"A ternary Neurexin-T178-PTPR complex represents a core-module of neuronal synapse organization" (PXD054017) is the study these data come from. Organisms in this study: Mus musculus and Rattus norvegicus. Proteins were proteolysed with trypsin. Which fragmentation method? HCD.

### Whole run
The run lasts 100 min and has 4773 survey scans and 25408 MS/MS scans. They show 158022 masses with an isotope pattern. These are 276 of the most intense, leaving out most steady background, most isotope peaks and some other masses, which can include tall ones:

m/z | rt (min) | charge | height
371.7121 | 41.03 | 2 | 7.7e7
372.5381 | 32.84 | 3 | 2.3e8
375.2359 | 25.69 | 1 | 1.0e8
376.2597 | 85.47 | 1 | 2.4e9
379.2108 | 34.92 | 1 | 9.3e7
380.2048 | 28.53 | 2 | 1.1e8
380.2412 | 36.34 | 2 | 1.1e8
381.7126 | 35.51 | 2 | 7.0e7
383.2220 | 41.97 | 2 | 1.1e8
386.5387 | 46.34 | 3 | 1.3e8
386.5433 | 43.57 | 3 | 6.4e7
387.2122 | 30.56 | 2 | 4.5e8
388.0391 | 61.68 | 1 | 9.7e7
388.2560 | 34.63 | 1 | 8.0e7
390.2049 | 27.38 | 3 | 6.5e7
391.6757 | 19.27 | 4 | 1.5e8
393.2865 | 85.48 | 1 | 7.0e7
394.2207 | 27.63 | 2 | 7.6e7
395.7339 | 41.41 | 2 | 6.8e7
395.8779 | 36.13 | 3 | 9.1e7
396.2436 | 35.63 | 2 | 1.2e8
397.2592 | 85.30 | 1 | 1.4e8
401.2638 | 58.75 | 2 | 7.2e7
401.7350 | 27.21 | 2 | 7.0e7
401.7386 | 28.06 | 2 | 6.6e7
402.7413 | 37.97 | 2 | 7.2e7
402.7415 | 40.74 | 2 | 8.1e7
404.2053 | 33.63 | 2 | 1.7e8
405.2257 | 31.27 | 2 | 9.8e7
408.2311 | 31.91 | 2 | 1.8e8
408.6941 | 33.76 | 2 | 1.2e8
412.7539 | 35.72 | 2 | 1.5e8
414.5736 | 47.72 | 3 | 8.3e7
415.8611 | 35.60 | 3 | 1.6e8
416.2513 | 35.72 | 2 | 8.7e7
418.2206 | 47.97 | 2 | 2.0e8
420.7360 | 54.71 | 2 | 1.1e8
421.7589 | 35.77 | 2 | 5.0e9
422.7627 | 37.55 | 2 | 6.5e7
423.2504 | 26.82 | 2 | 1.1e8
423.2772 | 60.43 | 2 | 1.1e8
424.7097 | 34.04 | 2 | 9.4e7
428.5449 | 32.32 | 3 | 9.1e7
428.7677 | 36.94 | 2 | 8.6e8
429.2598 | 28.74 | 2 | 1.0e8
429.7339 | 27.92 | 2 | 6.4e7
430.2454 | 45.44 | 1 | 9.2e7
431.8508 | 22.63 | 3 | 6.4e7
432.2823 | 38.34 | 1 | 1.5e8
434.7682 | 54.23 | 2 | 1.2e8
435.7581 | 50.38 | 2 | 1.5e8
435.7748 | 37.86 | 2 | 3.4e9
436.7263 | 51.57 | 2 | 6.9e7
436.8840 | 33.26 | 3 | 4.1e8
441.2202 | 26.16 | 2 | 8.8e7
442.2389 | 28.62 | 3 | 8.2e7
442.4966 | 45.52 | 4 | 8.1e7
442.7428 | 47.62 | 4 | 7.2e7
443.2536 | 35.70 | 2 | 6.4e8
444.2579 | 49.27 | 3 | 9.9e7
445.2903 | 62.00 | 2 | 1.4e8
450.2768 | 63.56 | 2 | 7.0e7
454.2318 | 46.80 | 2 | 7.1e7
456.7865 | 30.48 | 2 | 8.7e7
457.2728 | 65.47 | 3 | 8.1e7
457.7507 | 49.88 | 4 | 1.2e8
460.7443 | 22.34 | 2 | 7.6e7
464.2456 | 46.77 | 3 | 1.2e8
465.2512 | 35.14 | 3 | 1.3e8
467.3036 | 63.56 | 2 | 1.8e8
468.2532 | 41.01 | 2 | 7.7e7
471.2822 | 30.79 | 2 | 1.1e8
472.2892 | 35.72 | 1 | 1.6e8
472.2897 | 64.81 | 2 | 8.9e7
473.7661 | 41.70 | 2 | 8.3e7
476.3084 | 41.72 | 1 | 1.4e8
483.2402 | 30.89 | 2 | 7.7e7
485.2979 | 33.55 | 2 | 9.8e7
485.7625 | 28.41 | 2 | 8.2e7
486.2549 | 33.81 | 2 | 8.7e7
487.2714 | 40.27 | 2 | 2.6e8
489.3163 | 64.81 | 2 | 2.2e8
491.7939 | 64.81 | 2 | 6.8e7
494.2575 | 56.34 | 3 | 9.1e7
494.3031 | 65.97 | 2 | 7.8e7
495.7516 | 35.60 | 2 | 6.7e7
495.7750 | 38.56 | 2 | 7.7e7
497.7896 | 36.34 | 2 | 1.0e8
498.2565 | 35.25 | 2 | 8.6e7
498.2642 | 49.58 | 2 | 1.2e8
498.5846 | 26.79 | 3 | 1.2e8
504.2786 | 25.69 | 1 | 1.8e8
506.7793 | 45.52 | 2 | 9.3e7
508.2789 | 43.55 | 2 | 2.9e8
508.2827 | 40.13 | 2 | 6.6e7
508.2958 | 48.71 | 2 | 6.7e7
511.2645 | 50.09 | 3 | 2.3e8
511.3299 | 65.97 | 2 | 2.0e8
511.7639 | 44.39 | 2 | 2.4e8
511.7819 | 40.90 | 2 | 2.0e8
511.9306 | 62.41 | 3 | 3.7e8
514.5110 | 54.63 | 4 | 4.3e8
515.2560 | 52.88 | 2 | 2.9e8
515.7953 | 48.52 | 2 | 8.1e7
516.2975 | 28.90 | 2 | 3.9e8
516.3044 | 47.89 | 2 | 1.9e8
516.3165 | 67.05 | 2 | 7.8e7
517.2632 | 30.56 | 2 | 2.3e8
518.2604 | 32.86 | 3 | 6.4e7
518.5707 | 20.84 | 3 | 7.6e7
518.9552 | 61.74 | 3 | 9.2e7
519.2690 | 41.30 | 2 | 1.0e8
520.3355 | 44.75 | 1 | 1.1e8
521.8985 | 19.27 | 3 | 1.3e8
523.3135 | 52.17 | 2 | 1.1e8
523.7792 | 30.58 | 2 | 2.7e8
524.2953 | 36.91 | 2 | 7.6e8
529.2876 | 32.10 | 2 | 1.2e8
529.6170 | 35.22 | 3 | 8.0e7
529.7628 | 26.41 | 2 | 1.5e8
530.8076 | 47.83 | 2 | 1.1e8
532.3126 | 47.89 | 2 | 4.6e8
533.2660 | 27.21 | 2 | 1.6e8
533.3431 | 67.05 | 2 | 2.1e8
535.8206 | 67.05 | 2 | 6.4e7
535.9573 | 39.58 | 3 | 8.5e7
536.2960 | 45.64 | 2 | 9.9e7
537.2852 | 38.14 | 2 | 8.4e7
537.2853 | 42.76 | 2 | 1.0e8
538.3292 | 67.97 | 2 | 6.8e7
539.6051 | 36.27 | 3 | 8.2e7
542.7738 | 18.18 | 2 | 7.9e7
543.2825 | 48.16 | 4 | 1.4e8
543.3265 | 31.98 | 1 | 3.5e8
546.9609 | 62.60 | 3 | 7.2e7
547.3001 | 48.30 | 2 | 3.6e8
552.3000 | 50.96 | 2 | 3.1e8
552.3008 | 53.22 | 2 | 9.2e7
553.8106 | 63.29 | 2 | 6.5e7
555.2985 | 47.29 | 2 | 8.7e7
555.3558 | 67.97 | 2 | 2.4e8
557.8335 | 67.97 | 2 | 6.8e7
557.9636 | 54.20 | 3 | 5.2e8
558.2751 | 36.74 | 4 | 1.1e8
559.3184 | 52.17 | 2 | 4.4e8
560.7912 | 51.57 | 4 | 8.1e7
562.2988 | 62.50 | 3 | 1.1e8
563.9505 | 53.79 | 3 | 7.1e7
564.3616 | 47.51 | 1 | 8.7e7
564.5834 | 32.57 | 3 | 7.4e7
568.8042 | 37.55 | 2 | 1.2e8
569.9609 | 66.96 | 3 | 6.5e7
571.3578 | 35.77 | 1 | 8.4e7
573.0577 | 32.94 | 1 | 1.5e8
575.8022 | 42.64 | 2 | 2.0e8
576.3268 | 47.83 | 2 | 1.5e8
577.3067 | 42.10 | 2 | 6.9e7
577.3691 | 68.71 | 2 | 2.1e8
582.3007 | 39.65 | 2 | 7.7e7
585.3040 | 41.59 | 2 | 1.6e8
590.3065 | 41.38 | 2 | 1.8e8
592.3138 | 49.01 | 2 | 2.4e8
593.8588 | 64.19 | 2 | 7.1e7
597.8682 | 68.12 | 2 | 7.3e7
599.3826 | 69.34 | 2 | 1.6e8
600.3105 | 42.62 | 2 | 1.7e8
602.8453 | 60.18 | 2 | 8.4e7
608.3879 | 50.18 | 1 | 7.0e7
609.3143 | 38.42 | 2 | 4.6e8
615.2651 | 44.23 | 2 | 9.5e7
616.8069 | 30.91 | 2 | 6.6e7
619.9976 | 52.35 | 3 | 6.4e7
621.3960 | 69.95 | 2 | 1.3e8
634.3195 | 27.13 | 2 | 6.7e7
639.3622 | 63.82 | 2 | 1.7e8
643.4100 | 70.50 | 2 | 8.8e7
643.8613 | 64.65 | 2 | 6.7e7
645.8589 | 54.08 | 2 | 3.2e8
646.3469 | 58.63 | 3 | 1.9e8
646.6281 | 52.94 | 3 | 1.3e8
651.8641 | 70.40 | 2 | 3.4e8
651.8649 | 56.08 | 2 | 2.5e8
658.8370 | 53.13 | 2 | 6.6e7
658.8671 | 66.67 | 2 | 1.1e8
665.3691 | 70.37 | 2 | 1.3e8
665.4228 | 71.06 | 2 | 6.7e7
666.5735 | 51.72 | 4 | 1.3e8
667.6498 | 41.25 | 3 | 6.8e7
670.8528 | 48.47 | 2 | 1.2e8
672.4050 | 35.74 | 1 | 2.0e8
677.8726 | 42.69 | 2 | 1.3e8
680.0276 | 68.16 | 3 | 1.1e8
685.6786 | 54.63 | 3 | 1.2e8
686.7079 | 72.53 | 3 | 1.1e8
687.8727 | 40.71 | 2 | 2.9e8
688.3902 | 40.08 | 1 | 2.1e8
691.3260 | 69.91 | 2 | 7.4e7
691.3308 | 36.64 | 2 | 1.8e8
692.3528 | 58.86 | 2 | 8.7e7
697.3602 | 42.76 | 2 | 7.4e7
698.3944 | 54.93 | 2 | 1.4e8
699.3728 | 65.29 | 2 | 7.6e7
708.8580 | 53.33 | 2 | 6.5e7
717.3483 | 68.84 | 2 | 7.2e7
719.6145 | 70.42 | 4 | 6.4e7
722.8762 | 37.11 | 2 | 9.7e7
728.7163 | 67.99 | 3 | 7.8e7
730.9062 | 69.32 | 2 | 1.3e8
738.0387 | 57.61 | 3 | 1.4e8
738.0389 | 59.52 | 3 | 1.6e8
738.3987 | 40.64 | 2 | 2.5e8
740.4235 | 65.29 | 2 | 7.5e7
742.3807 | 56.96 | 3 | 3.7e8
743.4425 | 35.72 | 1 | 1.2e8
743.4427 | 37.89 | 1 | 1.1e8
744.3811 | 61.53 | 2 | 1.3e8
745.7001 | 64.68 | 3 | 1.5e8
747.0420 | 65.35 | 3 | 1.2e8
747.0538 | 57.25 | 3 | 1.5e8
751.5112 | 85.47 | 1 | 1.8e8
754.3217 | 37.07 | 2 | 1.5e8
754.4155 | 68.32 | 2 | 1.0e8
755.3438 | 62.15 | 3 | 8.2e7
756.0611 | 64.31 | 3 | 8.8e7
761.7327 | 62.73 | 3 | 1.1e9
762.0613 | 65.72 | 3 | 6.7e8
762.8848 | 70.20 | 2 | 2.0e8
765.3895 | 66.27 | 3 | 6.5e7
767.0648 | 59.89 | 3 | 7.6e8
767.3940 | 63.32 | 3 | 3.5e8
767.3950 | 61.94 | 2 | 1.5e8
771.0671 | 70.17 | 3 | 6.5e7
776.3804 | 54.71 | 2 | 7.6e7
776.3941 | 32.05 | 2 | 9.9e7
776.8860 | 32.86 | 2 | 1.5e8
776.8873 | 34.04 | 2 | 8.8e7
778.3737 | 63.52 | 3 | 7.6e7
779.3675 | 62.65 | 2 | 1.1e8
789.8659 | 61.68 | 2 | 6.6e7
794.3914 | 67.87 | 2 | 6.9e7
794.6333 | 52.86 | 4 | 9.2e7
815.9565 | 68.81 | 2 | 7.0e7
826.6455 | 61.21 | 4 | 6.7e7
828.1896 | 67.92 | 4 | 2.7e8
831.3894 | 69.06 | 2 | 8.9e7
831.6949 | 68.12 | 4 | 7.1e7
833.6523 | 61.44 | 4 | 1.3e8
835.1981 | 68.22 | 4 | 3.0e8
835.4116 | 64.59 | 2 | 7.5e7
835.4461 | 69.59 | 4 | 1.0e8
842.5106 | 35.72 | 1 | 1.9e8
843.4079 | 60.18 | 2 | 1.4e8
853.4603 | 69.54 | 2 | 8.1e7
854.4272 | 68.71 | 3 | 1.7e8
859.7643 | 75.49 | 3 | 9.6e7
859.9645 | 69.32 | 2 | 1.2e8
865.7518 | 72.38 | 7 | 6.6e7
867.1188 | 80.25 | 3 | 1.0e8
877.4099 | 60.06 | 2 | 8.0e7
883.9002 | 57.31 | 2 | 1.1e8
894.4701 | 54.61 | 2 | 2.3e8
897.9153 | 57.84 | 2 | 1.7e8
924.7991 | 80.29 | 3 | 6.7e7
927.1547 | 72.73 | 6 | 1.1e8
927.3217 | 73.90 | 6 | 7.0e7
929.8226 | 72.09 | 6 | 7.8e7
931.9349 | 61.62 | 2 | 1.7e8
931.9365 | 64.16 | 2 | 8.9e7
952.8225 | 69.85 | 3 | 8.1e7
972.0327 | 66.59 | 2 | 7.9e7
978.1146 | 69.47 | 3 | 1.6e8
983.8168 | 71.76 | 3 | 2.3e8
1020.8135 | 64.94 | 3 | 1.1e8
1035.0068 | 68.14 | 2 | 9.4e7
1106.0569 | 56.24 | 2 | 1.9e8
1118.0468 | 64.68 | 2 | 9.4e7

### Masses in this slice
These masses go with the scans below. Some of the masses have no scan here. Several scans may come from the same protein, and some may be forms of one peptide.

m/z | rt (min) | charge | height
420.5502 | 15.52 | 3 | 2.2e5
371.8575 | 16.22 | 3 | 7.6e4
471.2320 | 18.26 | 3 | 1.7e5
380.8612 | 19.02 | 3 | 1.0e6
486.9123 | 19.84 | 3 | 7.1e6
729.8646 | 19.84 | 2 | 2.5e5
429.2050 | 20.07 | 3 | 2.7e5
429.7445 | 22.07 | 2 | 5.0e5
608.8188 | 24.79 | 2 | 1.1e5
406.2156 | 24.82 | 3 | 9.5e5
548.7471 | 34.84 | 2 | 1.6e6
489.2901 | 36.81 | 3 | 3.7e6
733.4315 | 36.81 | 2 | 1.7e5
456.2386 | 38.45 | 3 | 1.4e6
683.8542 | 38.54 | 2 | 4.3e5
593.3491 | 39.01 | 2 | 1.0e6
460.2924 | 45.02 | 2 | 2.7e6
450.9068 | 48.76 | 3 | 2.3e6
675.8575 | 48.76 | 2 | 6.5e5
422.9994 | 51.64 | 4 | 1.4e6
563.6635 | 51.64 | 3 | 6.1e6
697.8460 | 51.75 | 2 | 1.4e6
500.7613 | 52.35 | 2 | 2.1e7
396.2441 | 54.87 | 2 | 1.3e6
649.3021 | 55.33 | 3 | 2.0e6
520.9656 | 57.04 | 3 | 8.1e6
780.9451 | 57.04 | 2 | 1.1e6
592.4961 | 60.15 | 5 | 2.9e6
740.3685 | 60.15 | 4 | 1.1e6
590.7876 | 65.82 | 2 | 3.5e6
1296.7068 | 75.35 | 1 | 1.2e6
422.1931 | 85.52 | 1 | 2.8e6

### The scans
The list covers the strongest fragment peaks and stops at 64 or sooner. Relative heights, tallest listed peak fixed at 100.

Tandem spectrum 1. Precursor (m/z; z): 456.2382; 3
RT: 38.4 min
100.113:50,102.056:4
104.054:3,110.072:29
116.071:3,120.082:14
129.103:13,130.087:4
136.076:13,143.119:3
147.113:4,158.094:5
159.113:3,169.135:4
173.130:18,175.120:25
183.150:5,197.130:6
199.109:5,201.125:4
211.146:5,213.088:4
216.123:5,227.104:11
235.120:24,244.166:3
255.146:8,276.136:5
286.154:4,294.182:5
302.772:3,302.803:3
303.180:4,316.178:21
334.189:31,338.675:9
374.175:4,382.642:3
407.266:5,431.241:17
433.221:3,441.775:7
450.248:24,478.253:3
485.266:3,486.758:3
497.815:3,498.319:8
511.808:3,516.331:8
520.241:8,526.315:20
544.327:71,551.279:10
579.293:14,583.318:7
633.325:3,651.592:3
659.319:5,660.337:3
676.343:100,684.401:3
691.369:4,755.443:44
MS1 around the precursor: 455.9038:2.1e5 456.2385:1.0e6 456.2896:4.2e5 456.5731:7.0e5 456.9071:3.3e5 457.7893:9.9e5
Match: HPVPLM[Oxidation]PEFQR
Estimated confidence: firm
Matched peaks:
| m/z | ion |
|---|---|
| 676.343 | y5 |
| 544.327 | b5 |
| 334.189 | b3 |
| 110.072 | imm(H) |
| 175.120 | y1 |
| 450.248 | y3 |
| 235.120 | b2 |
| 316.178 | b3-18 |
| 526.315 | b5-18 |
| 431.241 | b4 |
| 120.082 | imm(F) |
| 579.293 | y4 |
| 227.104 | int(PE) |
| 338.675 | y5^2 |
| 516.331 | a5 |
| 197.130 | int(PV) |
| 216.123 | b4^2 |
| 211.146 | int(PL) |
| 659.319 | y5-17 |
| 199.109 | int(PE-28) |
| 294.182 | int(PVP) |
| 183.150 | int(PL-28) |
| 407.266 | int(PVPL) |
| 158.094 | y1-17 |
| 276.136 | int(FQ) |
| 286.154 | y2-17 |
| 691.369 | b6 |
| 303.180 | y2 |
| 374.175 | int(PEF) |
| 169.135 | int(PV-28) |
| 102.056 | imm(E) |
| 433.221 | y3-17 |
| 104.054 | imm(M) |

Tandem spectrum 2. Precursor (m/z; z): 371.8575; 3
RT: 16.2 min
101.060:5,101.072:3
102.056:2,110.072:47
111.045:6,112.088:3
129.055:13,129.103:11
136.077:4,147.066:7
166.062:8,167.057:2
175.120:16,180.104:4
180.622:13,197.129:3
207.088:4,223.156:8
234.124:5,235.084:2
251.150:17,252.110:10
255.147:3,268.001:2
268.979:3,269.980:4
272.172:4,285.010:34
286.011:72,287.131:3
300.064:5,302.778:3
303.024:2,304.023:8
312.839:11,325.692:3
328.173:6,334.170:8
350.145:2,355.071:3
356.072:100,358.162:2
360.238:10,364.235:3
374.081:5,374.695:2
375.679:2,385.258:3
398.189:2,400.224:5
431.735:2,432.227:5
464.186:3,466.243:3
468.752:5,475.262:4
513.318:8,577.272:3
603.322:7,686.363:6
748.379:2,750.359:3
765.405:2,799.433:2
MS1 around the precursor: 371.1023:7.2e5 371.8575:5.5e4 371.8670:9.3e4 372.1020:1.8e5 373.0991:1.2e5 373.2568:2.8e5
Match: HNPN[Deamidated]HQLPR
Estimated confidence: good
Matched peaks:
| m/z | ion |
|---|---|
| 110.072 | imm(H) |
| 175.120 | y1 |
| 252.110 | b2 |
| 513.318 | y4 |
| 272.172 | y2 |
| 325.692 | y5^2 |
| 101.072 | imm(Q) |
| 255.147 | y2-17 |
| 385.258 | y3 |
| 112.088 | imm(R-17) |
| 431.735 | y7^2 |
| 235.084 | b2-17 |
| 765.405 | y6 |
| 748.379 | y6-17 |
| 374.695 | y6-17^2 |

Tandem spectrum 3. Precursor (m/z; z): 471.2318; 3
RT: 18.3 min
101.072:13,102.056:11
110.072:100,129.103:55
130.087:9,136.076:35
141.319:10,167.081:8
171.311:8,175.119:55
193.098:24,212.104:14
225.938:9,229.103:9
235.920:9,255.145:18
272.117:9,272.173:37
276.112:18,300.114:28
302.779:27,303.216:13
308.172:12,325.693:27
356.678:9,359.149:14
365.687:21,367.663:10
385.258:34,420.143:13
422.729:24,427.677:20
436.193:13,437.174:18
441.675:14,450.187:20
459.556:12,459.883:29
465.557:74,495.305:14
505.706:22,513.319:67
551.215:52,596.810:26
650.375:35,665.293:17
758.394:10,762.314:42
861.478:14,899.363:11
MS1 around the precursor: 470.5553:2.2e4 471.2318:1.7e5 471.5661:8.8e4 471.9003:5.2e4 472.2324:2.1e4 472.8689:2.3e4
Compared with scan 2, the neutral mass is about 298.12 Da heavier. Shared peaks include scan 2's y1, y2, y3, y4 and y5^2.
Match: C[Pyro-carbamidomethyl]RHNPNHQLPR
Estimated confidence: fair
Matched peaks:
| m/z | ion |
|---|---|
| 110.072 | imm(H) |
| 465.557 | precursor-17^3 |
| 513.319 | y4 |
| 175.119 | y1 |
| 551.215 | b4 |
| 762.314 | b6 |
| 272.173 | y2 |
| 650.375 | y5 |
| 385.258 | y3 |
| 300.114 | b2 |
| 325.693 | y5^2 |
| 422.729 | y7-17^2 |
| 505.706 | b8-17^2 |
| 450.187 | b7^2 |
| 437.174 | b3 |
| 255.145 | y2-17 |
| 276.112 | b4^2 |
| 495.305 | y4-18 |
| 861.478 | y7 |
| 212.104 | int(NP) |
| 441.675 | b7-17^2 |
| 420.143 | b3-17 |
| 101.072 | imm(Q) |
| 899.363 | b7 |
| 272.117 | a2 |

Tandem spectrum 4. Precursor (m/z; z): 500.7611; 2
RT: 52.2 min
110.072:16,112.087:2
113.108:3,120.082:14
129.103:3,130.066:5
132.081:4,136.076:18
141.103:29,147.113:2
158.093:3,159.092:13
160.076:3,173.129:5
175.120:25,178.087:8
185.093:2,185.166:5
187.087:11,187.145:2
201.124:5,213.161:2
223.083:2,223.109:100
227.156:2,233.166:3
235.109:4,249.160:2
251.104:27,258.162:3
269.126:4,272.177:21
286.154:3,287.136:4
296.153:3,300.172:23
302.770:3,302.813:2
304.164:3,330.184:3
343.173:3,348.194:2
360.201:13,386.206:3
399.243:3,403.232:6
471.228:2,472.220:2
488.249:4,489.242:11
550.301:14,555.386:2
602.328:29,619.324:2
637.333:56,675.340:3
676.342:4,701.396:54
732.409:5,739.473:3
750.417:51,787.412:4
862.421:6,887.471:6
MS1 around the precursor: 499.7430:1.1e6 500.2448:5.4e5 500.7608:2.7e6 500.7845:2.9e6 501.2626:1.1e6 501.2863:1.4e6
Match: SYLSFVER
Estimated confidence: firm
Matched peaks:
| m/z | ion |
|---|---|
| 223.109 | a2 |
| 637.333 | y5 |
| 750.417 | y6 |
| 251.104 | b2 |
| 175.120 | y1 |
| 136.076 | imm(Y) |
| 120.082 | imm(F) |
| 550.301 | y4 |
| 403.232 | y3 |
| 732.409 | y6-18 |
| 201.124 | int(LS) |
| 173.129 | int(LS-28) |
| 235.109 | int(SF) |
| 287.136 | y2-17 |
| 158.093 | y1-17 |
| 386.206 | y3-17 |
| 330.184 | int(LSF-18) |
| 304.164 | y2 |
| 286.154 | y2-18 |
| 112.087 | imm(R-17) |
| 619.324 | y5-18 |
| 348.194 | int(LSF) |

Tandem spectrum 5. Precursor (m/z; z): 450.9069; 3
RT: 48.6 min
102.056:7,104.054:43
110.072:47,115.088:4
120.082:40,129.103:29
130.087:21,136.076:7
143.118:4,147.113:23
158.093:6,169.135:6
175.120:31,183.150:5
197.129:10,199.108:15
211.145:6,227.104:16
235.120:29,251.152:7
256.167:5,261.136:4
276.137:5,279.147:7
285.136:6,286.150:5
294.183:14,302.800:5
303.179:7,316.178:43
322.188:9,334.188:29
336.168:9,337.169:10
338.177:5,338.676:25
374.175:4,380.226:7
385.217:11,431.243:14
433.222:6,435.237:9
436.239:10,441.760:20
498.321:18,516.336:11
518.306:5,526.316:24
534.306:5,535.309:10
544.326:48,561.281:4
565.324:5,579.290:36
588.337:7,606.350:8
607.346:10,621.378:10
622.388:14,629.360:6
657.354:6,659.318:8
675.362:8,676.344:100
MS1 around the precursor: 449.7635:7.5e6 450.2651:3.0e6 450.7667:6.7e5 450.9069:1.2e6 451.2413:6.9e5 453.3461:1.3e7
Relative to scan 1, the neutral mass is about 15.99 Da lighter. Recurring here: scan 1's b3, b4, b5, y1, y2, y4, y5 and y5^2. Moved by the same mass: that scan's b6 to 675.362.
Match: HPVPLMPEFQR
Estimated confidence: firm
Matched peaks:
| m/z | ion |
|---|---|
| 676.344 | y5 |
| 544.326 | b5 |
| 110.072 | imm(H) |
| 104.054 | imm(M) |
| 316.178 | b3-18 |
| 120.082 | imm(F) |
| 579.290 | y4 |
| 175.120 | y1 |
| 334.188 | b3 |
| 235.120 | b2 |
| 338.676 | y5^2 |
| 526.316 | b5-18 |
| 227.104 | int(PE) |
| 199.108 | int(PE-28) |
| 431.243 | b4 |
| 294.183 | int(PVP) |
| 197.129 | int(PV) |
| 659.318 | y5-17 |
| 675.362 | b6 |
| 303.179 | y2 |
| 102.056 | imm(E) |
| 158.093 | y1-17 |
| 657.354 | b6-18 |
| 169.135 | int(PV-28) |
| 433.222 | y3-17 |
| 211.145 | int(PL) |
| 183.150 | int(PL-28) |
| 286.150 | y2-17 |
| 276.137 | int(FQ) |
| 561.281 | y4-18 |
| 374.175 | int(PEF) |

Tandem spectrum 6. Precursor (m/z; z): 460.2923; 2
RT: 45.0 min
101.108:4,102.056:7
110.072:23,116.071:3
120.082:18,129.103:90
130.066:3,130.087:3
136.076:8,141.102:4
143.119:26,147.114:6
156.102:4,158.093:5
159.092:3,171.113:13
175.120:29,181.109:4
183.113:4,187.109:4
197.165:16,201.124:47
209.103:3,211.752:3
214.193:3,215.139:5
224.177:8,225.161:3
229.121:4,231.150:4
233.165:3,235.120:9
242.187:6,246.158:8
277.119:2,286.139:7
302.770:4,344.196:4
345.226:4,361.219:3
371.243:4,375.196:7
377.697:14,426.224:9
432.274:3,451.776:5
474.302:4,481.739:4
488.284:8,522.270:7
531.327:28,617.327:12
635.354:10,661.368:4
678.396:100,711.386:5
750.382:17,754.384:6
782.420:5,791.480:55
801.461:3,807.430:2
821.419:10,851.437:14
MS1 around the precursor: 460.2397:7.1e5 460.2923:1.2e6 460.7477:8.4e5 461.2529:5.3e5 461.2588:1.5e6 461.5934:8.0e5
Match: KLFGLSVR
Estimated confidence: firm
Matched peaks:
| m/z | ion |
|---|---|
| 678.396 | y6 |
| 791.480 | y7 |
| 175.120 | y1 |
| 531.327 | y5 |
| 120.082 | imm(F) |
| 224.177 | b2-18 |
| 242.187 | b2 |
| 158.093 | y1-17 |
| 451.776 | precursor-17^2 |
| 344.196 | y3-17 |
| 661.368 | y6-17 |
| 474.302 | y4 |
| 101.108 | a1 |
| 371.243 | b3-18 |
| 225.161 | b2-17 |
| 361.219 | y3 |
| 214.193 | a2 |

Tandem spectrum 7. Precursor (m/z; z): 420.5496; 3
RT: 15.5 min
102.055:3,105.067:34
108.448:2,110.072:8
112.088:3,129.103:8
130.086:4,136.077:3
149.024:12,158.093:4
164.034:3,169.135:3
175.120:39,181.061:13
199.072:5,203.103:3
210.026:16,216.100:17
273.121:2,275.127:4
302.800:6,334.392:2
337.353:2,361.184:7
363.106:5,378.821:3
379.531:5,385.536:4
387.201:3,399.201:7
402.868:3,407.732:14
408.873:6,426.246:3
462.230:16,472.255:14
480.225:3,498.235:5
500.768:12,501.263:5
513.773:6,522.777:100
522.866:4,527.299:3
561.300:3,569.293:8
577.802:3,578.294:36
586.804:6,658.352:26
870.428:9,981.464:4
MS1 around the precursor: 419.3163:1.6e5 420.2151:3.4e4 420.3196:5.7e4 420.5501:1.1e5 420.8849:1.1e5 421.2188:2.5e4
Match: SQTERPVTADR
Estimated confidence: firm
Matched peaks:
| m/z | ion |
|---|---|
| 522.777 | y9^2 |
| 175.120 | y1 |
| 578.294 | y10-17^2 |
| 658.352 | y6 |
| 216.100 | b2 |
| 462.230 | y4 |
| 407.732 | y7^2 |
| 472.255 | y8^2 |
| 361.184 | y3 |
| 586.804 | y10^2 |
| 513.773 | y9-18^2 |
| 199.072 | b2-17 |
| 158.093 | y1-17 |
| 577.802 | y10-18^2 |
| 387.201 | int(TER) |
| 561.300 | y5 |
| 102.055 | imm(E) |
| 112.088 | imm(R-17) |
| 273.121 | y2-17 |

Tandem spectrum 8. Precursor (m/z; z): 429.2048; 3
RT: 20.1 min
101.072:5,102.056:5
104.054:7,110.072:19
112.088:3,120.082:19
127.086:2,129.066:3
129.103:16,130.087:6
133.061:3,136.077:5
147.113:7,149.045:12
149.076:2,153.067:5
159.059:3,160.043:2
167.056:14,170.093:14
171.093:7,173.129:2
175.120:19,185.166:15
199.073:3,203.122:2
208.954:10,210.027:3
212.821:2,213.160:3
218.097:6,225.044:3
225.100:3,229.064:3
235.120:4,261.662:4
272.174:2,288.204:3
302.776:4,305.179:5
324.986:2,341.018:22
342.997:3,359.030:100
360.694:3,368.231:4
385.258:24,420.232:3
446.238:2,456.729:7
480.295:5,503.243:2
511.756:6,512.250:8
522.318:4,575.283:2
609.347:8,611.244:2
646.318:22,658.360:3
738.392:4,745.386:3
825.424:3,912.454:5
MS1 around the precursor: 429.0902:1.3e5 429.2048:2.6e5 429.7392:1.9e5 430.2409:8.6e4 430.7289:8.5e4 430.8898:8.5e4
Match: NMQSSESHPLR
Estimated confidence: firm
Matched peaks:
| m/z | ion |
|---|---|
| 385.258 | y3 |
| 110.072 | imm(H) |
| 175.120 | y1 |
| 609.347 | y5 |
| 512.250 | y9-17^2 |
| 456.729 | y8^2 |
| 104.054 | imm(M) |
| 218.097 | a2 |
| 511.756 | y9-18^2 |
| 101.072 | imm(Q) |
| 305.179 | y5^2 |
| 102.056 | imm(E) |
| 912.454 | y8 |
| 368.231 | y3-17 |
| 261.662 | y4^2 |
| 522.318 | y4 |
| 738.392 | y6 |
| 360.694 | y6-18^2 |
| 112.088 | imm(R-17) |
| 229.064 | b2-17 |
| 825.424 | y7 |
| 288.204 | y2 |

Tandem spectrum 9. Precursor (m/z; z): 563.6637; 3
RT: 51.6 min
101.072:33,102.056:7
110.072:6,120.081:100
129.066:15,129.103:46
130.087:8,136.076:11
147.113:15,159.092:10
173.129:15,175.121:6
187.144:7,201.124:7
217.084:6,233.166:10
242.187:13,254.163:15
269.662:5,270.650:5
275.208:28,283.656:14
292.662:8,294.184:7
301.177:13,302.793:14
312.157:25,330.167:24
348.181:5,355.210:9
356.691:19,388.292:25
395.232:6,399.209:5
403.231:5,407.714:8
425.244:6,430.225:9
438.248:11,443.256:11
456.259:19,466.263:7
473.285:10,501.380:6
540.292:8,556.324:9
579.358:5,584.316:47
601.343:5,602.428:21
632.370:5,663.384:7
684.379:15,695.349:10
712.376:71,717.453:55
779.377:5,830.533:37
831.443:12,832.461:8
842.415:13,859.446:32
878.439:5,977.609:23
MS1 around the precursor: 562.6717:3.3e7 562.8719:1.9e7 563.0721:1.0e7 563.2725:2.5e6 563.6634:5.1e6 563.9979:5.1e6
Match: RPTTQQFIDTIIKK
Estimated confidence: firm
Matched peaks:
| m/z | ion |
|---|---|
| 120.081 | imm(F) |
| 712.376 | b6 |
| 717.453 | y6 |
| 584.316 | b5 |
| 129.103 | y1-18 |
| 830.533 | y7 |
| 101.072 | imm(Q) |
| 859.446 | b7 |
| 275.208 | y2 |
| 388.292 | y3 |
| 312.157 | int(IDT-18) |
| 330.167 | int(IDT) |
| 977.609 | y8 |
| 602.428 | y5 |
| 356.691 | b6^2 |
| 456.259 | b4 |
| 147.113 | y1 |
| 684.379 | a6 |
| 254.163 | b2 |
| 283.656 | b5-18^2 |
| 242.187 | int(IK) |
| 842.415 | b7-17 |
| 438.248 | b4-18 |
| 695.349 | b6-17 |
| 556.324 | a5 |
| 430.225 | b7^2 |
| 355.210 | b3 |
| 292.662 | b5^2 |
| 130.087 | y1-17 |
| 217.084 | int(DT) |
| 501.380 | y4 |
| 348.181 | b6-17^2 |

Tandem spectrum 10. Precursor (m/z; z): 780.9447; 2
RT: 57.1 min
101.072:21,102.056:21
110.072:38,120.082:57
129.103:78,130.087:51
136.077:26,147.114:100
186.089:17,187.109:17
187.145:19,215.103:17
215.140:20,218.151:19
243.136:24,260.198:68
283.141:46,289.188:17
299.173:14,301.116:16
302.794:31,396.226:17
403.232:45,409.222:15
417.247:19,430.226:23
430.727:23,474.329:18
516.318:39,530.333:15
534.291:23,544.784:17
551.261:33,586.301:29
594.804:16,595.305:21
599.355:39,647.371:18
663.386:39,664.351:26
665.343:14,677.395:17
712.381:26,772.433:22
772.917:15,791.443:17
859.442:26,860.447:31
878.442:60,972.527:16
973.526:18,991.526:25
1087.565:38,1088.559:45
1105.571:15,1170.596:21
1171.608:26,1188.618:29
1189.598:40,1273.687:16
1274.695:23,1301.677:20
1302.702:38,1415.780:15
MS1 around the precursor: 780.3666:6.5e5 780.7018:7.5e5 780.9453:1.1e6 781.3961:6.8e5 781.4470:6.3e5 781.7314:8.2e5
Compared with scan 9, the neutral mass is about 128.09 Da lighter. Recurring here: that scan's b6, b7, b7^2 and y1. Moved by the same mass: that scan's y3 to 260.198 (y2 here), y5 to 474.329 (y4 here).
Match: RPTTQQFIDTIIK
Estimated confidence: firm
Matched peaks:
| m/z | ion |
|---|---|
| 147.114 | y1 |
| 129.103 | y1-18 |
| 260.198 | y2 |
| 120.082 | imm(F) |
| 130.087 | y1-17 |
| 1088.559 | b9 13C |
| 1087.565 | b9 |
| 1188.618 | b10 |
| 586.301 | b10-17^2 |
| 859.442 | b7 |
| 1171.608 | b10-18 13C |
| 712.381 | b6 |
| 430.727 | b7^2 13C |
| 1274.695 | a11 13C |
| 430.226 | b7^2 |
| 772.433 | precursor-17^2 |
| 1170.596 | b10-18 |
| 595.305 | b10^2 13C |
| 101.072 | imm(Q) |
| 1301.677 | b11 |
| 474.329 | y4 |
| 973.526 | b8 13C |
| 972.527 | b8 |
| 1273.687 | a11 |
| 594.804 | b10^2 |

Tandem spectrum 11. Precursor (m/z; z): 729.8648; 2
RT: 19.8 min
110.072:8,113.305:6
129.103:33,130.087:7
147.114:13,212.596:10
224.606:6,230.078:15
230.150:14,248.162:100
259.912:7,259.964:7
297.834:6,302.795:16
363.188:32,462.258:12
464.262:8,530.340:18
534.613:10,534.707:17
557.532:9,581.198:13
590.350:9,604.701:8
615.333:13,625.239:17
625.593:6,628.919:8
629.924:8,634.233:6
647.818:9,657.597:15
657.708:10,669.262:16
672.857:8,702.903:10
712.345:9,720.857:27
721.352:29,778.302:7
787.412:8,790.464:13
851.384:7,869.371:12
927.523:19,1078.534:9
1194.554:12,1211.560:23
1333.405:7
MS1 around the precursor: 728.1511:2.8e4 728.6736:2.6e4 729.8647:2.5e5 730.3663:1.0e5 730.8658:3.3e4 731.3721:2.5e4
Match: DNSNTHSLKVDTK
Estimated confidence: firm
Matched peaks:
| m/z | ion |
|---|---|
| 248.162 | y2 |
| 129.103 | y1-18 |
| 363.188 | y3 |
| 721.352 | precursor-17^2 |
| 720.857 | precursor-18^2 |
| 1211.560 | b11 |
| 927.523 | y8 |
| 669.262 | b6 |
| 230.078 | b2 |
| 230.150 | y2-18 |
| 790.464 | y7 |
| 147.114 | y1 |
| 615.333 | y11^2 |
| 1194.554 | b11-17 |
| 462.258 | y4 |
| 869.371 | b8 |
| 647.818 | b12-18^2 |
| 590.350 | y5 |
| 1078.534 | b10-18 |
| 464.262 | y8^2 |
| 110.072 | imm(H) |
| 130.087 | y1-17 |

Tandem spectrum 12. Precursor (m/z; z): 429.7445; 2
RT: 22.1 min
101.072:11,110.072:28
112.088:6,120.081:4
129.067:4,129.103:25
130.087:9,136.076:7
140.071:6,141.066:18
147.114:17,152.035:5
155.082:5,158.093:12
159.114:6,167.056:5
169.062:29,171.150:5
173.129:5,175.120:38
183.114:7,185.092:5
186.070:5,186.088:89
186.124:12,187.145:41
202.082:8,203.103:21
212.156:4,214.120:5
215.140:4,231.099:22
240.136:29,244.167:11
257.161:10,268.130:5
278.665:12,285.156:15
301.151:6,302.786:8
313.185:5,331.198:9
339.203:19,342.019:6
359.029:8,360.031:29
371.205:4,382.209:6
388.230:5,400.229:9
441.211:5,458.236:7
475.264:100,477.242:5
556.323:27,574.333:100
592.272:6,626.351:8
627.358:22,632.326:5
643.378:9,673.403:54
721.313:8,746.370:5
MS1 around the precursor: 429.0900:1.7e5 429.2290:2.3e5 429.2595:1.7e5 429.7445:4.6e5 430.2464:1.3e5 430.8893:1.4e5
Match: ANVVSNVR
Estimated confidence: firm
Matched peaks:
| m/z | ion |
|---|---|
| 574.333 | y5 |
| 475.264 | y4 |
| 186.088 | b2 |
| 673.403 | y6 |
| 175.120 | y1 |
| 169.062 | b2-17 |
| 556.323 | y5-18 |
| 285.156 | b3 |
| 186.124 | int(NV-28) |
| 158.093 | a2 |
| 278.665 | y5-18^2 |
| 257.161 | a3 |
| 202.082 | int(SN) |
| 458.236 | y4-17 |
| 112.088 | imm(R-17) |
| 301.151 | int(VSN) |
| 388.230 | y3 |
| 268.130 | b3-17 |
| 214.120 | int(NV) |
| 371.205 | y3-17 |

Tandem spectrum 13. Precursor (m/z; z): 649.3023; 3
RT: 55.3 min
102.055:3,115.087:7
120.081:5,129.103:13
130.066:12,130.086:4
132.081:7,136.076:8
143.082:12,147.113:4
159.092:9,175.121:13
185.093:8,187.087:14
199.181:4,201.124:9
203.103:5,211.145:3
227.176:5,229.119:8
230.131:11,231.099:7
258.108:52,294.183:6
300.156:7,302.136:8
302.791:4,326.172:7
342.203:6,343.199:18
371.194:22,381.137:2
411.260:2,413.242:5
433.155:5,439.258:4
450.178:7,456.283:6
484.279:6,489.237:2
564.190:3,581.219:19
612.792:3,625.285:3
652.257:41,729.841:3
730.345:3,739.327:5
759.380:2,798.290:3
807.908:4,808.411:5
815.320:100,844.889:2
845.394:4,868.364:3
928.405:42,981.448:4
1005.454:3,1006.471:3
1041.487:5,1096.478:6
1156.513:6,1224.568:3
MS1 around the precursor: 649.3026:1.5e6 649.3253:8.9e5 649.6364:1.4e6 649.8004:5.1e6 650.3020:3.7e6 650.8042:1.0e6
Match: AWTEAYKDLENSDEFK
Estimated confidence: good
Matched peaks:
| m/z | ion |
|---|---|
| 129.103 | y1-18 |
| 230.131 | a2 |
| 159.092 | imm(W) |
| 136.076 | imm(Y) |
| 1096.478 | y9 |
| 294.183 | y2 |
| 120.081 | imm(F) |
| 739.327 | y6 |
| 845.394 | y14^2 13C |
| 147.113 | y1 |
| 981.448 | y8 |
| 130.086 | y1-17 |
| 730.345 | y12^2 13C |
| 1224.568 | y10 |
| 625.285 | y5 |
| 102.055 | imm(E) |
| 868.364 | y7 |
| 729.841 | y12^2 |
| 612.792 | y10^2 |
| 844.889 | y14^2 |

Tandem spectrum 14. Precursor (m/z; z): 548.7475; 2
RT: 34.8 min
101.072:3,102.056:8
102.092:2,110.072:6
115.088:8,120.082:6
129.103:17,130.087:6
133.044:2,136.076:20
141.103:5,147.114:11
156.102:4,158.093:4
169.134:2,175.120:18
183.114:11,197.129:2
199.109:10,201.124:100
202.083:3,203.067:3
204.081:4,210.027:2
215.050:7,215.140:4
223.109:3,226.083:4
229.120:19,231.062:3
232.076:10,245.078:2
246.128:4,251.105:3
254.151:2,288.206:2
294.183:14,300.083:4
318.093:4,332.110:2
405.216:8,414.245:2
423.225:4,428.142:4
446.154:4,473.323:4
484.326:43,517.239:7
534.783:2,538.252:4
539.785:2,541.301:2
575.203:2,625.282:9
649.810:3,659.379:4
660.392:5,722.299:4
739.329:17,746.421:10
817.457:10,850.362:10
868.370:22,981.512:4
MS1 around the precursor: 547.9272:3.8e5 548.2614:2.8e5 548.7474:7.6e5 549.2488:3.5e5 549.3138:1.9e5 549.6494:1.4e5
Relative to scan 13, the neutral mass is about 849.40 Da lighter. Shared peaks include that scan's y1, y2, y5, y6 and y7.
Match: DLENSDEFK
Estimated confidence: firm
Matched peaks:
| m/z | ion |
|---|---|
| 201.124 | a2 |
| 868.370 | y7 |
| 229.120 | b2 |
| 739.329 | y6 |
| 129.103 | y1-18 |
| 294.183 | y2 |
| 147.114 | y1 |
| 850.362 | y7-18 |
| 625.282 | y5 |
| 405.216 | y3-18 |
| 102.056 | imm(E) |
| 120.082 | imm(F) |
| 130.087 | y1-17 |
| 423.225 | y3 |
| 538.252 | y4 |
| 446.154 | int(ENSD) |
| 722.299 | y6-17 |
| 202.083 | int(NS) |
| 203.067 | int(SD) |
| 245.078 | int(DE) |
| 332.110 | int(SDE) |

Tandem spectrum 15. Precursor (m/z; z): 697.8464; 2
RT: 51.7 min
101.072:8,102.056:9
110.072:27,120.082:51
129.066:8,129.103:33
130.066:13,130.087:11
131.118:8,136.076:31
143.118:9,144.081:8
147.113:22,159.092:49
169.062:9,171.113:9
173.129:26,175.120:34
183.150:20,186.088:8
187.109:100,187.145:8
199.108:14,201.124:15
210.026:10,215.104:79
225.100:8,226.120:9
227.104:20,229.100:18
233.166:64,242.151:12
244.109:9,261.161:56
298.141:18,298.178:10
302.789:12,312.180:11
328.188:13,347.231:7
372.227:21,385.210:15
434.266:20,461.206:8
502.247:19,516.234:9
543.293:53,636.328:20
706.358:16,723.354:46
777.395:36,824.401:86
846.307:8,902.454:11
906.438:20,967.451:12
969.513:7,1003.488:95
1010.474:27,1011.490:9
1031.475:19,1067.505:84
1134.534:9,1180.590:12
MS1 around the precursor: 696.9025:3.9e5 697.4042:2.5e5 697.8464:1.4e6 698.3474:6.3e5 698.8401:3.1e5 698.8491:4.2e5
Match: DVIGWTSSDSSLK
Estimated confidence: firm
Matched peaks:
| m/z | ion |
|---|---|
| 187.109 | a2 |
| 824.401 | y8 |
| 1067.505 | y10 |
| 215.104 | b2 |
| 159.092 | imm(W) |
| 723.354 | y7 |
| 129.103 | y1-18 |
| 1010.474 | y9 |
| 147.113 | y1 |
| 636.328 | y6 |
| 434.266 | y4 |
| 385.210 | b4 |
| 328.188 | b3 |
| 1180.590 | y11 |
| 130.087 | y1-17 |
| 347.231 | y3 |

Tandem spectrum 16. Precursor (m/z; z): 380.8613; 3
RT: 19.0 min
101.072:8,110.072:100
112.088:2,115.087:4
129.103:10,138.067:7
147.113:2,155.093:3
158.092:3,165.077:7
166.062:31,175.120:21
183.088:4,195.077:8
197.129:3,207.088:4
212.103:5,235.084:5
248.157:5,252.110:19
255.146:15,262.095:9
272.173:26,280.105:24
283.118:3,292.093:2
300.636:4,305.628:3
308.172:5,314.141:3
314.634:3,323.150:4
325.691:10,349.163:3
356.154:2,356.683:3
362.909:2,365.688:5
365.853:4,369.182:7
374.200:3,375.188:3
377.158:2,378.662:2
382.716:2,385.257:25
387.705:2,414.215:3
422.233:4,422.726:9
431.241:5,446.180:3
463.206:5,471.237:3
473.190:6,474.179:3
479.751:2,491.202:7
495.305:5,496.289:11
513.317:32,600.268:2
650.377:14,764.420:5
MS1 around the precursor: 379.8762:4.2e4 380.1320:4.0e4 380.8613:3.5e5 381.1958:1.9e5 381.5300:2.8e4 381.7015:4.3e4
Against scan 2, this peptide measures about 27.01 Da heavier. Recurring here: scan 2's y1, y2, y3, y4 and y5^2.
Match: [Formyl]-HNPNHQLPR
Estimated confidence: good
Matched peaks:
| m/z | ion |
|---|---|
| 110.072 | imm(H) |
| 513.317 | y4 |
| 166.062 | b1 |
| 272.173 | y2 |
| 385.257 | y3 |
| 280.105 | b2 |
| 175.120 | y1 |
| 252.110 | a2 |
| 255.146 | y2-17 |
| 650.377 | y5 |
| 496.289 | y4-17 |
| 325.691 | y5^2 |
| 262.095 | b2-18 |
| 422.726 | y7-17^2 |
| 101.072 | imm(Q) |
| 138.067 | a1 |
| 491.202 | b4 |
| 473.190 | b4-18 |
| 495.305 | y4-18 |
| 212.103 | int(NP) |
| 764.420 | y6 |
| 431.241 | y7^2 |
| 463.206 | a4 |
| 375.188 | precursor-17^3 |
| 374.200 | y6-17^2 |
| 158.092 | y1-17 |
| 305.628 | b5-18^2 |
| 314.634 | b5^2 |
| 349.163 | a3 |
| 474.179 | b4-17 |
| 378.662 | b6^2 |
| 112.088 | imm(R-17) |
| 382.716 | y6^2 |
| 479.751 | y8-17^2 |
| 377.158 | b3 |

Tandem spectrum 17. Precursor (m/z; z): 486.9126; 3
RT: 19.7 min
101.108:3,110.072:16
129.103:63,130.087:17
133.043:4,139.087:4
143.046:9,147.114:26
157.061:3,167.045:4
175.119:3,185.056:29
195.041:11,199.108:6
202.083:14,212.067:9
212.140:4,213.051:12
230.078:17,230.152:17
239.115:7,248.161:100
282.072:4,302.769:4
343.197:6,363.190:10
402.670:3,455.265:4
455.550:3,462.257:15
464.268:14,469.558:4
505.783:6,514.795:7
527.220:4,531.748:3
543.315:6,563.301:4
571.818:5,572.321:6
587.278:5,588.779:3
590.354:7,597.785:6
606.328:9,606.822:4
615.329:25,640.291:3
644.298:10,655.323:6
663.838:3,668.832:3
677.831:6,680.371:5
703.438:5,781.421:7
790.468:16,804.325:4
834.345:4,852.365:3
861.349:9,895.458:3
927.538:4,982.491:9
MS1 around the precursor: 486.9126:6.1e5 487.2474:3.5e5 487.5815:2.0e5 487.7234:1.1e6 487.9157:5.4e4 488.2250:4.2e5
Same neutral mass as scan 11, in a different charge state and at about the same time. The peaks in common include that scan's y2, y3, y4, y5, y7, y8, y8^2 and y11^2.
Match: DNSNTHSLKVDTK
Estimated confidence: firm
Matched peaks:
| m/z | ion |
|---|---|
| 248.161 | y2 |
| 129.103 | y1-18 |
| 147.114 | y1 |
| 615.329 | y11^2 |
| 230.152 | y2-18 |
| 230.078 | b2 |
| 130.087 | y1-17 |
| 110.072 | imm(H) |
| 790.468 | y7 |
| 462.257 | y4 |
| 464.268 | y8^2 |
| 202.083 | a2 |
| 213.051 | b2-17 |
| 363.190 | y3 |
| 606.328 | y11-18^2 |
| 212.067 | b2-18 |
| 590.354 | y5 |
| 239.115 | int(TH) |
| 514.795 | y9^2 |
| 343.197 | int(KVD) |
| 505.783 | y9-18^2 |
| 572.321 | y10^2 13C |
| 703.438 | y6 |
| 571.818 | y10^2 |
| 927.538 | y8 |
| 455.265 | y8-18^2 |
| 563.301 | y10-17^2 |
| 606.822 | y11-17^2 |
| 101.108 | imm(K) |
| 663.838 | y12-17^2 |

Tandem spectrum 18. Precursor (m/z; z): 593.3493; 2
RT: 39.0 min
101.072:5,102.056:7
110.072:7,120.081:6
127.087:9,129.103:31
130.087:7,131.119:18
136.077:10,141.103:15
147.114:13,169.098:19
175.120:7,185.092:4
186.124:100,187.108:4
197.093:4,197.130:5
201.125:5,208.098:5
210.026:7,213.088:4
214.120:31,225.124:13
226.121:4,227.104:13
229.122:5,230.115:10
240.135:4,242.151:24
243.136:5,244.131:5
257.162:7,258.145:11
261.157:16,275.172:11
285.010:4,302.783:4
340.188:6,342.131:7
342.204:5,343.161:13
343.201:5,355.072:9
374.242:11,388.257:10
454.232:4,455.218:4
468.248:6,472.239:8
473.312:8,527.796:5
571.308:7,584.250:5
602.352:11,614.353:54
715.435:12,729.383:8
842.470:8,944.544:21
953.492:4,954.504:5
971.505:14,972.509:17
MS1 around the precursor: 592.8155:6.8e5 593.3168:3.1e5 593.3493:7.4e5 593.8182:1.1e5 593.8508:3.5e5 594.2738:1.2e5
Match: IQTQIEVINK
Estimated confidence: firm
Matched peaks:
| m/z | ion |
|---|---|
| 129.103 | y1-18 |
| 242.151 | b2 |
| 944.544 | y8 |
| 261.157 | y2 |
| 147.114 | y1 |
| 225.124 | b2-17 |
| 715.435 | y6 |
| 602.352 | y5 |
| 374.242 | y3 |
| 473.312 | y4 |
| 472.239 | int(TQIE) |
| 130.087 | y1-17 |
| 102.056 | imm(E) |
| 527.796 | y9-18^2 |
| 101.072 | imm(Q) |
| 342.204 | int(IEV) |
| 343.201 | b3 |
| 244.131 | y2-17 |
| 454.232 | b4-17 |

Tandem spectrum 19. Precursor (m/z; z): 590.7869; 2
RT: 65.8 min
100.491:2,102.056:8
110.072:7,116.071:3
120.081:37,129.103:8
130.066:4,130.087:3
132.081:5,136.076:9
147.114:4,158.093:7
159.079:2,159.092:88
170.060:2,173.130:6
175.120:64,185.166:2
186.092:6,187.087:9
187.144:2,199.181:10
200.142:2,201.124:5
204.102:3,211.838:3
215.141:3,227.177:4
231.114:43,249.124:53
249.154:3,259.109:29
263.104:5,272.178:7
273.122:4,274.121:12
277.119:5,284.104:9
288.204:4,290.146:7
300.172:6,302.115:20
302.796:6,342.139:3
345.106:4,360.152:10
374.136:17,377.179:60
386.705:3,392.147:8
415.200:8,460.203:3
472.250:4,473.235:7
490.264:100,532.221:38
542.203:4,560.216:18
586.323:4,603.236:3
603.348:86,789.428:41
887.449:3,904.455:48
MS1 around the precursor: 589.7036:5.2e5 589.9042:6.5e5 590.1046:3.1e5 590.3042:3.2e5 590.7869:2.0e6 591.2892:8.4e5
Match: EFDWLISDR
Estimated confidence: firm
Matched peaks:
| m/z | ion |
|---|---|
| 490.264 | y4 |
| 159.092 | imm(W) |
| 603.348 | y5 |
| 175.120 | y1 |
| 377.179 | y3 |
| 249.124 | a2 |
| 904.455 | y7 |
| 789.428 | y6 |
| 120.081 | imm(F) |
| 259.109 | b2-18 |
| 302.115 | int(DW) |
| 560.216 | b4-18 |
| 374.136 | b3-18 |
| 274.121 | int(DW-28) |
| 360.152 | y3-17 |
| 199.181 | int(LI-28) |
| 392.147 | b3 |
| 102.056 | a1 |
| 415.200 | int(DWL) |
| 272.178 | int(WL-28) |
| 158.093 | y1-17 |
| 290.146 | y2 |
| 473.235 | y4-17 |
| 300.172 | int(WL) |
| 173.130 | int(IS-28) |
| 277.119 | b2 |
| 263.104 | int(FD) |
| 201.124 | int(IS) |
| 273.122 | y2-17 |
| 472.250 | y4-18 |
| 586.323 | y5-17 |
| 227.177 | int(LI) |
| 386.705 | y6-17^2 |

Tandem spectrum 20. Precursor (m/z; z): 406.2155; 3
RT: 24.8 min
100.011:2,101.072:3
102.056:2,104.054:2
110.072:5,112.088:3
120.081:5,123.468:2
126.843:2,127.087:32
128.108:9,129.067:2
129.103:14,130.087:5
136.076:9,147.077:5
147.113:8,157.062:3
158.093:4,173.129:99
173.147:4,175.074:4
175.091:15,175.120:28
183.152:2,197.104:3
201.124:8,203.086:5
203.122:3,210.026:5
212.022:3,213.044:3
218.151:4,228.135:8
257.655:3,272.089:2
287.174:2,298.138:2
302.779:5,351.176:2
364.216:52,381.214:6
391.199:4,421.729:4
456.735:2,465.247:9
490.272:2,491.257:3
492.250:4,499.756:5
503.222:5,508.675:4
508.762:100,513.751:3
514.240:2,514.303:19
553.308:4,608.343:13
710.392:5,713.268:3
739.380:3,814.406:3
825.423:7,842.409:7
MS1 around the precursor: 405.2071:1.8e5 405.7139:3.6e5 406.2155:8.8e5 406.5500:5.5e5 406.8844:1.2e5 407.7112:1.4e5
Match: SISSDGRPLER
Estimated confidence: firm
Matched peaks:
| m/z | ion |
|---|---|
| 508.762 | y9^2 |
| 173.129 | a2 |
| 364.216 | y6^2 |
| 175.120 | y1 |
| 514.303 | y4 |
| 465.247 | y8^2 |
| 201.124 | b2 |
| 825.423 | y7-17 |
| 147.077 | int(SS-28) |
| 710.392 | y6-17 |
| 499.756 | y9-18^2 |
| 175.074 | int(SS) |
| 158.093 | y1-17 |
| 421.729 | y7^2 |
| 112.088 | imm(R-17) |
| 157.062 | int(SS-18) |
| 257.655 | y4^2 |
| 102.056 | imm(E) |
| 456.735 | y8-17^2 |

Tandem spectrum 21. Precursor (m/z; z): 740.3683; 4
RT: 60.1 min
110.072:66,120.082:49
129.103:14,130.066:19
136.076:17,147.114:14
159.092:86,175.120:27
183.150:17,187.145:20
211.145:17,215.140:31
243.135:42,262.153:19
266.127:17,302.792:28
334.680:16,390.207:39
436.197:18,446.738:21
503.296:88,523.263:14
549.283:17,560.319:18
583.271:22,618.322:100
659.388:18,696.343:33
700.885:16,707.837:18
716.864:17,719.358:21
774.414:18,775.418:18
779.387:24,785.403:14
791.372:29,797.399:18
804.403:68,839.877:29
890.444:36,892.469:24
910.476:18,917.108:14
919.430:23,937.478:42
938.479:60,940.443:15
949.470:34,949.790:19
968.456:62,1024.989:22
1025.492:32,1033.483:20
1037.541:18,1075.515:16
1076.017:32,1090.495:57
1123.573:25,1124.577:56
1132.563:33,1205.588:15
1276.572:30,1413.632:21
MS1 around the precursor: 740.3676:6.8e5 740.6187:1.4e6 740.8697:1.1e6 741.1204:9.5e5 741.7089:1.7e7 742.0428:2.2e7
Match: LPSNHFLTIGSIHQHWGNDWDLQSR
Estimated confidence: firm
Matched peaks:
| m/z | ion |
|---|---|
| 618.322 | y5 |
| 503.296 | y4 |
| 159.092 | imm(W) |
| 804.403 | y6 |
| 110.072 | imm(H) |
| 968.456 | y16^2 |
| 1090.495 | y9 |
| 120.082 | imm(F) |
| 390.207 | y3 |
| 696.343 | b6 |
| 1076.017 | y18^2 13C |
| 1025.492 | y17^2 13C |
| 215.140 | int(LT) |
| 1276.572 | y10 |
| 839.877 | y13^2 |
| 175.120 | y1 |
| 892.469 | b8-18 |
| 919.430 | y7 |
| 1024.989 | y17^2 |
| 446.738 | b8-18^2 |
| 1413.632 | y11 |
| 187.145 | int(LT-28) |
| 1033.483 | y8 |
| 262.153 | y2 |
| 436.197 | int(PSNH) |
| 910.476 | b8 |
| 183.150 | a2 |
| 549.283 | b5 |
| 211.145 | b2 |
| 266.127 | int(HQ) |
| 1075.515 | y18^2 |
| 1205.588 | y20^2 |

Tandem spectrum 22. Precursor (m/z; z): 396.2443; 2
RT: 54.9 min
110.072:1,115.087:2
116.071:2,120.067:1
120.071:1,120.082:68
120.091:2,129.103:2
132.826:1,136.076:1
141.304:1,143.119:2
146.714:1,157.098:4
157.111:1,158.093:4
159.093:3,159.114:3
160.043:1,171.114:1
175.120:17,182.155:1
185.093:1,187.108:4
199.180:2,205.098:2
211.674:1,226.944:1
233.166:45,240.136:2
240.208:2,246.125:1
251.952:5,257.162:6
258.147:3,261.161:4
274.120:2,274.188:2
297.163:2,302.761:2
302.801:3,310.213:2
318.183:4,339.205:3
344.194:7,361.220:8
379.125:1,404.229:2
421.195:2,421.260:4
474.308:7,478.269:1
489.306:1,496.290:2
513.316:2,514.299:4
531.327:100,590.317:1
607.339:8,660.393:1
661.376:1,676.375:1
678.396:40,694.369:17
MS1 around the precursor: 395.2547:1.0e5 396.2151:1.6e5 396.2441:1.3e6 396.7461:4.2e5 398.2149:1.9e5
Compared with scan 6, this peptide measures about 128.10 Da lighter. The peaks in common include scan 6's y1, y3, y4, y5 and y6.
Match: LFGLSVR
Estimated confidence: firm
Matched peaks:
| m/z | ion |
|---|---|
| 531.327 | y5 |
| 120.082 | imm(F) |
| 233.166 | a2 |
| 678.396 | y6 |
| 175.120 | y1 |
| 361.220 | y3 |
| 474.308 | y4 |
| 344.194 | y3-17 |
| 257.162 | y2-17 |
| 187.108 | int(SV) |
| 261.161 | b2 |
| 514.299 | y5-17 |
| 158.093 | y1-17 |
| 318.183 | b3 |
| 258.147 | int(GLS) |
| 159.114 | int(SV-28) |
| 274.188 | y2 |
| 143.119 | int(GL-28) |
| 205.098 | int(FG) |
| 240.136 | int(GLS-18) |
| 513.316 | y5-18 |
| 661.376 | y6-17 |
| 171.114 | int(GL) |
| 157.111 | y1-18 |

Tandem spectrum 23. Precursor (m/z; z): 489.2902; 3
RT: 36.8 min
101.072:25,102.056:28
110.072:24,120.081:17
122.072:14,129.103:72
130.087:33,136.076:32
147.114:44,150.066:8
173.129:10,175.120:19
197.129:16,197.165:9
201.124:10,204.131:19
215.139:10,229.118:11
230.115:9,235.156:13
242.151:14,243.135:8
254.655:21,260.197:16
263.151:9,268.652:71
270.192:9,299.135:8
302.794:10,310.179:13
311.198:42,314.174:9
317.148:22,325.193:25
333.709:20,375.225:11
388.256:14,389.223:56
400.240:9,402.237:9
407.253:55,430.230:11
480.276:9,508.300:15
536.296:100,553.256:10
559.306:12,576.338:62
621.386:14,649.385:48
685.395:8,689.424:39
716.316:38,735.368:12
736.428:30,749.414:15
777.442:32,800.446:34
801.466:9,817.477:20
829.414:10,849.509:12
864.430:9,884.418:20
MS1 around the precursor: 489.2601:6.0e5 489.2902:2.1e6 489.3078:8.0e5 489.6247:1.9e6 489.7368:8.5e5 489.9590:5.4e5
Match: RLHEIQISTGAIK
Estimated confidence: firm
Matched peaks:
| m/z | ion |
|---|---|
| 536.296 | b4 |
| 129.103 | y1-18 |
| 268.652 | b4^2 |
| 576.338 | y6 |
| 389.223 | b6^2 |
| 407.253 | b3 |
| 649.385 | b5 |
| 147.114 | y1 |
| 689.424 | y7 |
| 800.446 | y8-17 |
| 130.087 | y1-17 |
| 777.442 | b6 |
| 102.056 | imm(E) |
| 101.072 | imm(Q) |
| 325.193 | b5^2 |
| 110.072 | imm(H) |
| 317.148 | int(STGA) |
| 817.477 | y8 |
| 204.131 | b3^2 |
| 260.197 | y2 |
| 508.300 | a4 |
| 388.256 | y4 |
| 242.151 | int(IQ) |
| 621.386 | a5 |
| 559.306 | y6-17 |
| 430.230 | int(QIST) |
| 173.129 | int(IS-28) |
| 201.124 | int(IS) |
| 215.139 | int(EI-28) |
| 480.276 | b8-18^2 |
| 270.192 | b2 |
| 230.115 | int(TGA) |
| 400.240 | y8-18^2 |
| 243.135 | int(EI) |

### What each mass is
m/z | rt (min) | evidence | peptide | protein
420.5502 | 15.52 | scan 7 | SQTERPVTADR | Sipa1l1
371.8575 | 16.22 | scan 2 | HNPN[Deamidated]HQLPR | Brinp1
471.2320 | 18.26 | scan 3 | C[Pyro-carbamidomethyl]RHNPNHQLPR (uncertain) | Brinp1, if the peptide is right
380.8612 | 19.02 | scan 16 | [Formyl]-HNPNHQLPR | Brinp1
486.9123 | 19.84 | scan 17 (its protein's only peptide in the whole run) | DNSNTHSLKVDTK | Nrxn3 (rests on one peptide)
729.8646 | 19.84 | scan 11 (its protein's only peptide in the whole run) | DNSNTHSLKVDTK | Nrxn3 (rests on one peptide)
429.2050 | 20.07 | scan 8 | NMQSSESHPLR | Ptprj
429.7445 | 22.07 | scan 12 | ANVVSNVR | Mogs
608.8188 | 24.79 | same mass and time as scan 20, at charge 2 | SISSDGRPLER | Sipa1l1
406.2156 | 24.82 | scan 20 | SISSDGRPLER | Sipa1l1
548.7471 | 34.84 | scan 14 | DLENSDEFK | Brinp1
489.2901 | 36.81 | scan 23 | RLHEIQISTGAIK | Brinp1
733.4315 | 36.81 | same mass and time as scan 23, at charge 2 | RLHEIQISTGAIK | Brinp1
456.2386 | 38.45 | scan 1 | HPVPLM[Oxidation]PEFQR | Brinp1
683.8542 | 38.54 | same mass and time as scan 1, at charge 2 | HPVPLM[Oxidation]PEFQR | Brinp1
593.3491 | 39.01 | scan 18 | IQTQIEVINK | Atp2b4
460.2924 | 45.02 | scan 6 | KLFGLSVR | Brinp1
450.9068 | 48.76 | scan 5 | HPVPLMPEFQR | Brinp1
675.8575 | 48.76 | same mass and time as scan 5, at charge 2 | HPVPLMPEFQR | Brinp1
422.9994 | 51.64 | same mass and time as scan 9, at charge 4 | RPTTQQFIDTIIKK | Brinp1
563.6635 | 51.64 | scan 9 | RPTTQQFIDTIIKK | Brinp1
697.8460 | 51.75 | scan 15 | DVIGWTSSDSSLK | Sipa1l1
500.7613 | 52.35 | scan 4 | SYLSFVER | Brinp1
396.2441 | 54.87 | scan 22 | LFGLSVR | Brinp1
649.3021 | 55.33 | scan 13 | AWTEAYKDLENSDEFK | Brinp1
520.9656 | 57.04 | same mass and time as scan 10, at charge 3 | RPTTQQFIDTIIK | Brinp1
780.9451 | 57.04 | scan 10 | RPTTQQFIDTIIK | Brinp1
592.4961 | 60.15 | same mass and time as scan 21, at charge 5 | LPSNHFLTIGSIHQHWGNDWDLQSR | Brinp1
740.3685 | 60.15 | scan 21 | LPSNHFLTIGSIHQHWGNDWDLQSR | Brinp1
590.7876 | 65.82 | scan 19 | EFDWLISDR | Brinp1
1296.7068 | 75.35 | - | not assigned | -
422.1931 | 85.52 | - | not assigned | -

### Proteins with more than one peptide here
- Scans 1, 2, 4, 5, 6, 9, 10, 13, 14, 16, 19, 21, 22 and 23: 12 peptides of BMP/retinoic acid-inducible neural-specific protein 1 (Brinp1, Q920P3, Mus musculus). These scans cover residues 37-45, 53-60, 93-103, 111-124, 181-193, 296-311, 317-341, 362-369 and 372-380 of its 760 residues. Scan 3 may belong here too.
- Scans 7, 15 and 20: 3 peptides of Signal-induced proliferation-associated 1-like protein 1 (Sipa1l1, O35412, Rattus norvegicus). These scans cover residues 7-17, 942-954 and 1153-1163 of its 1822 residues.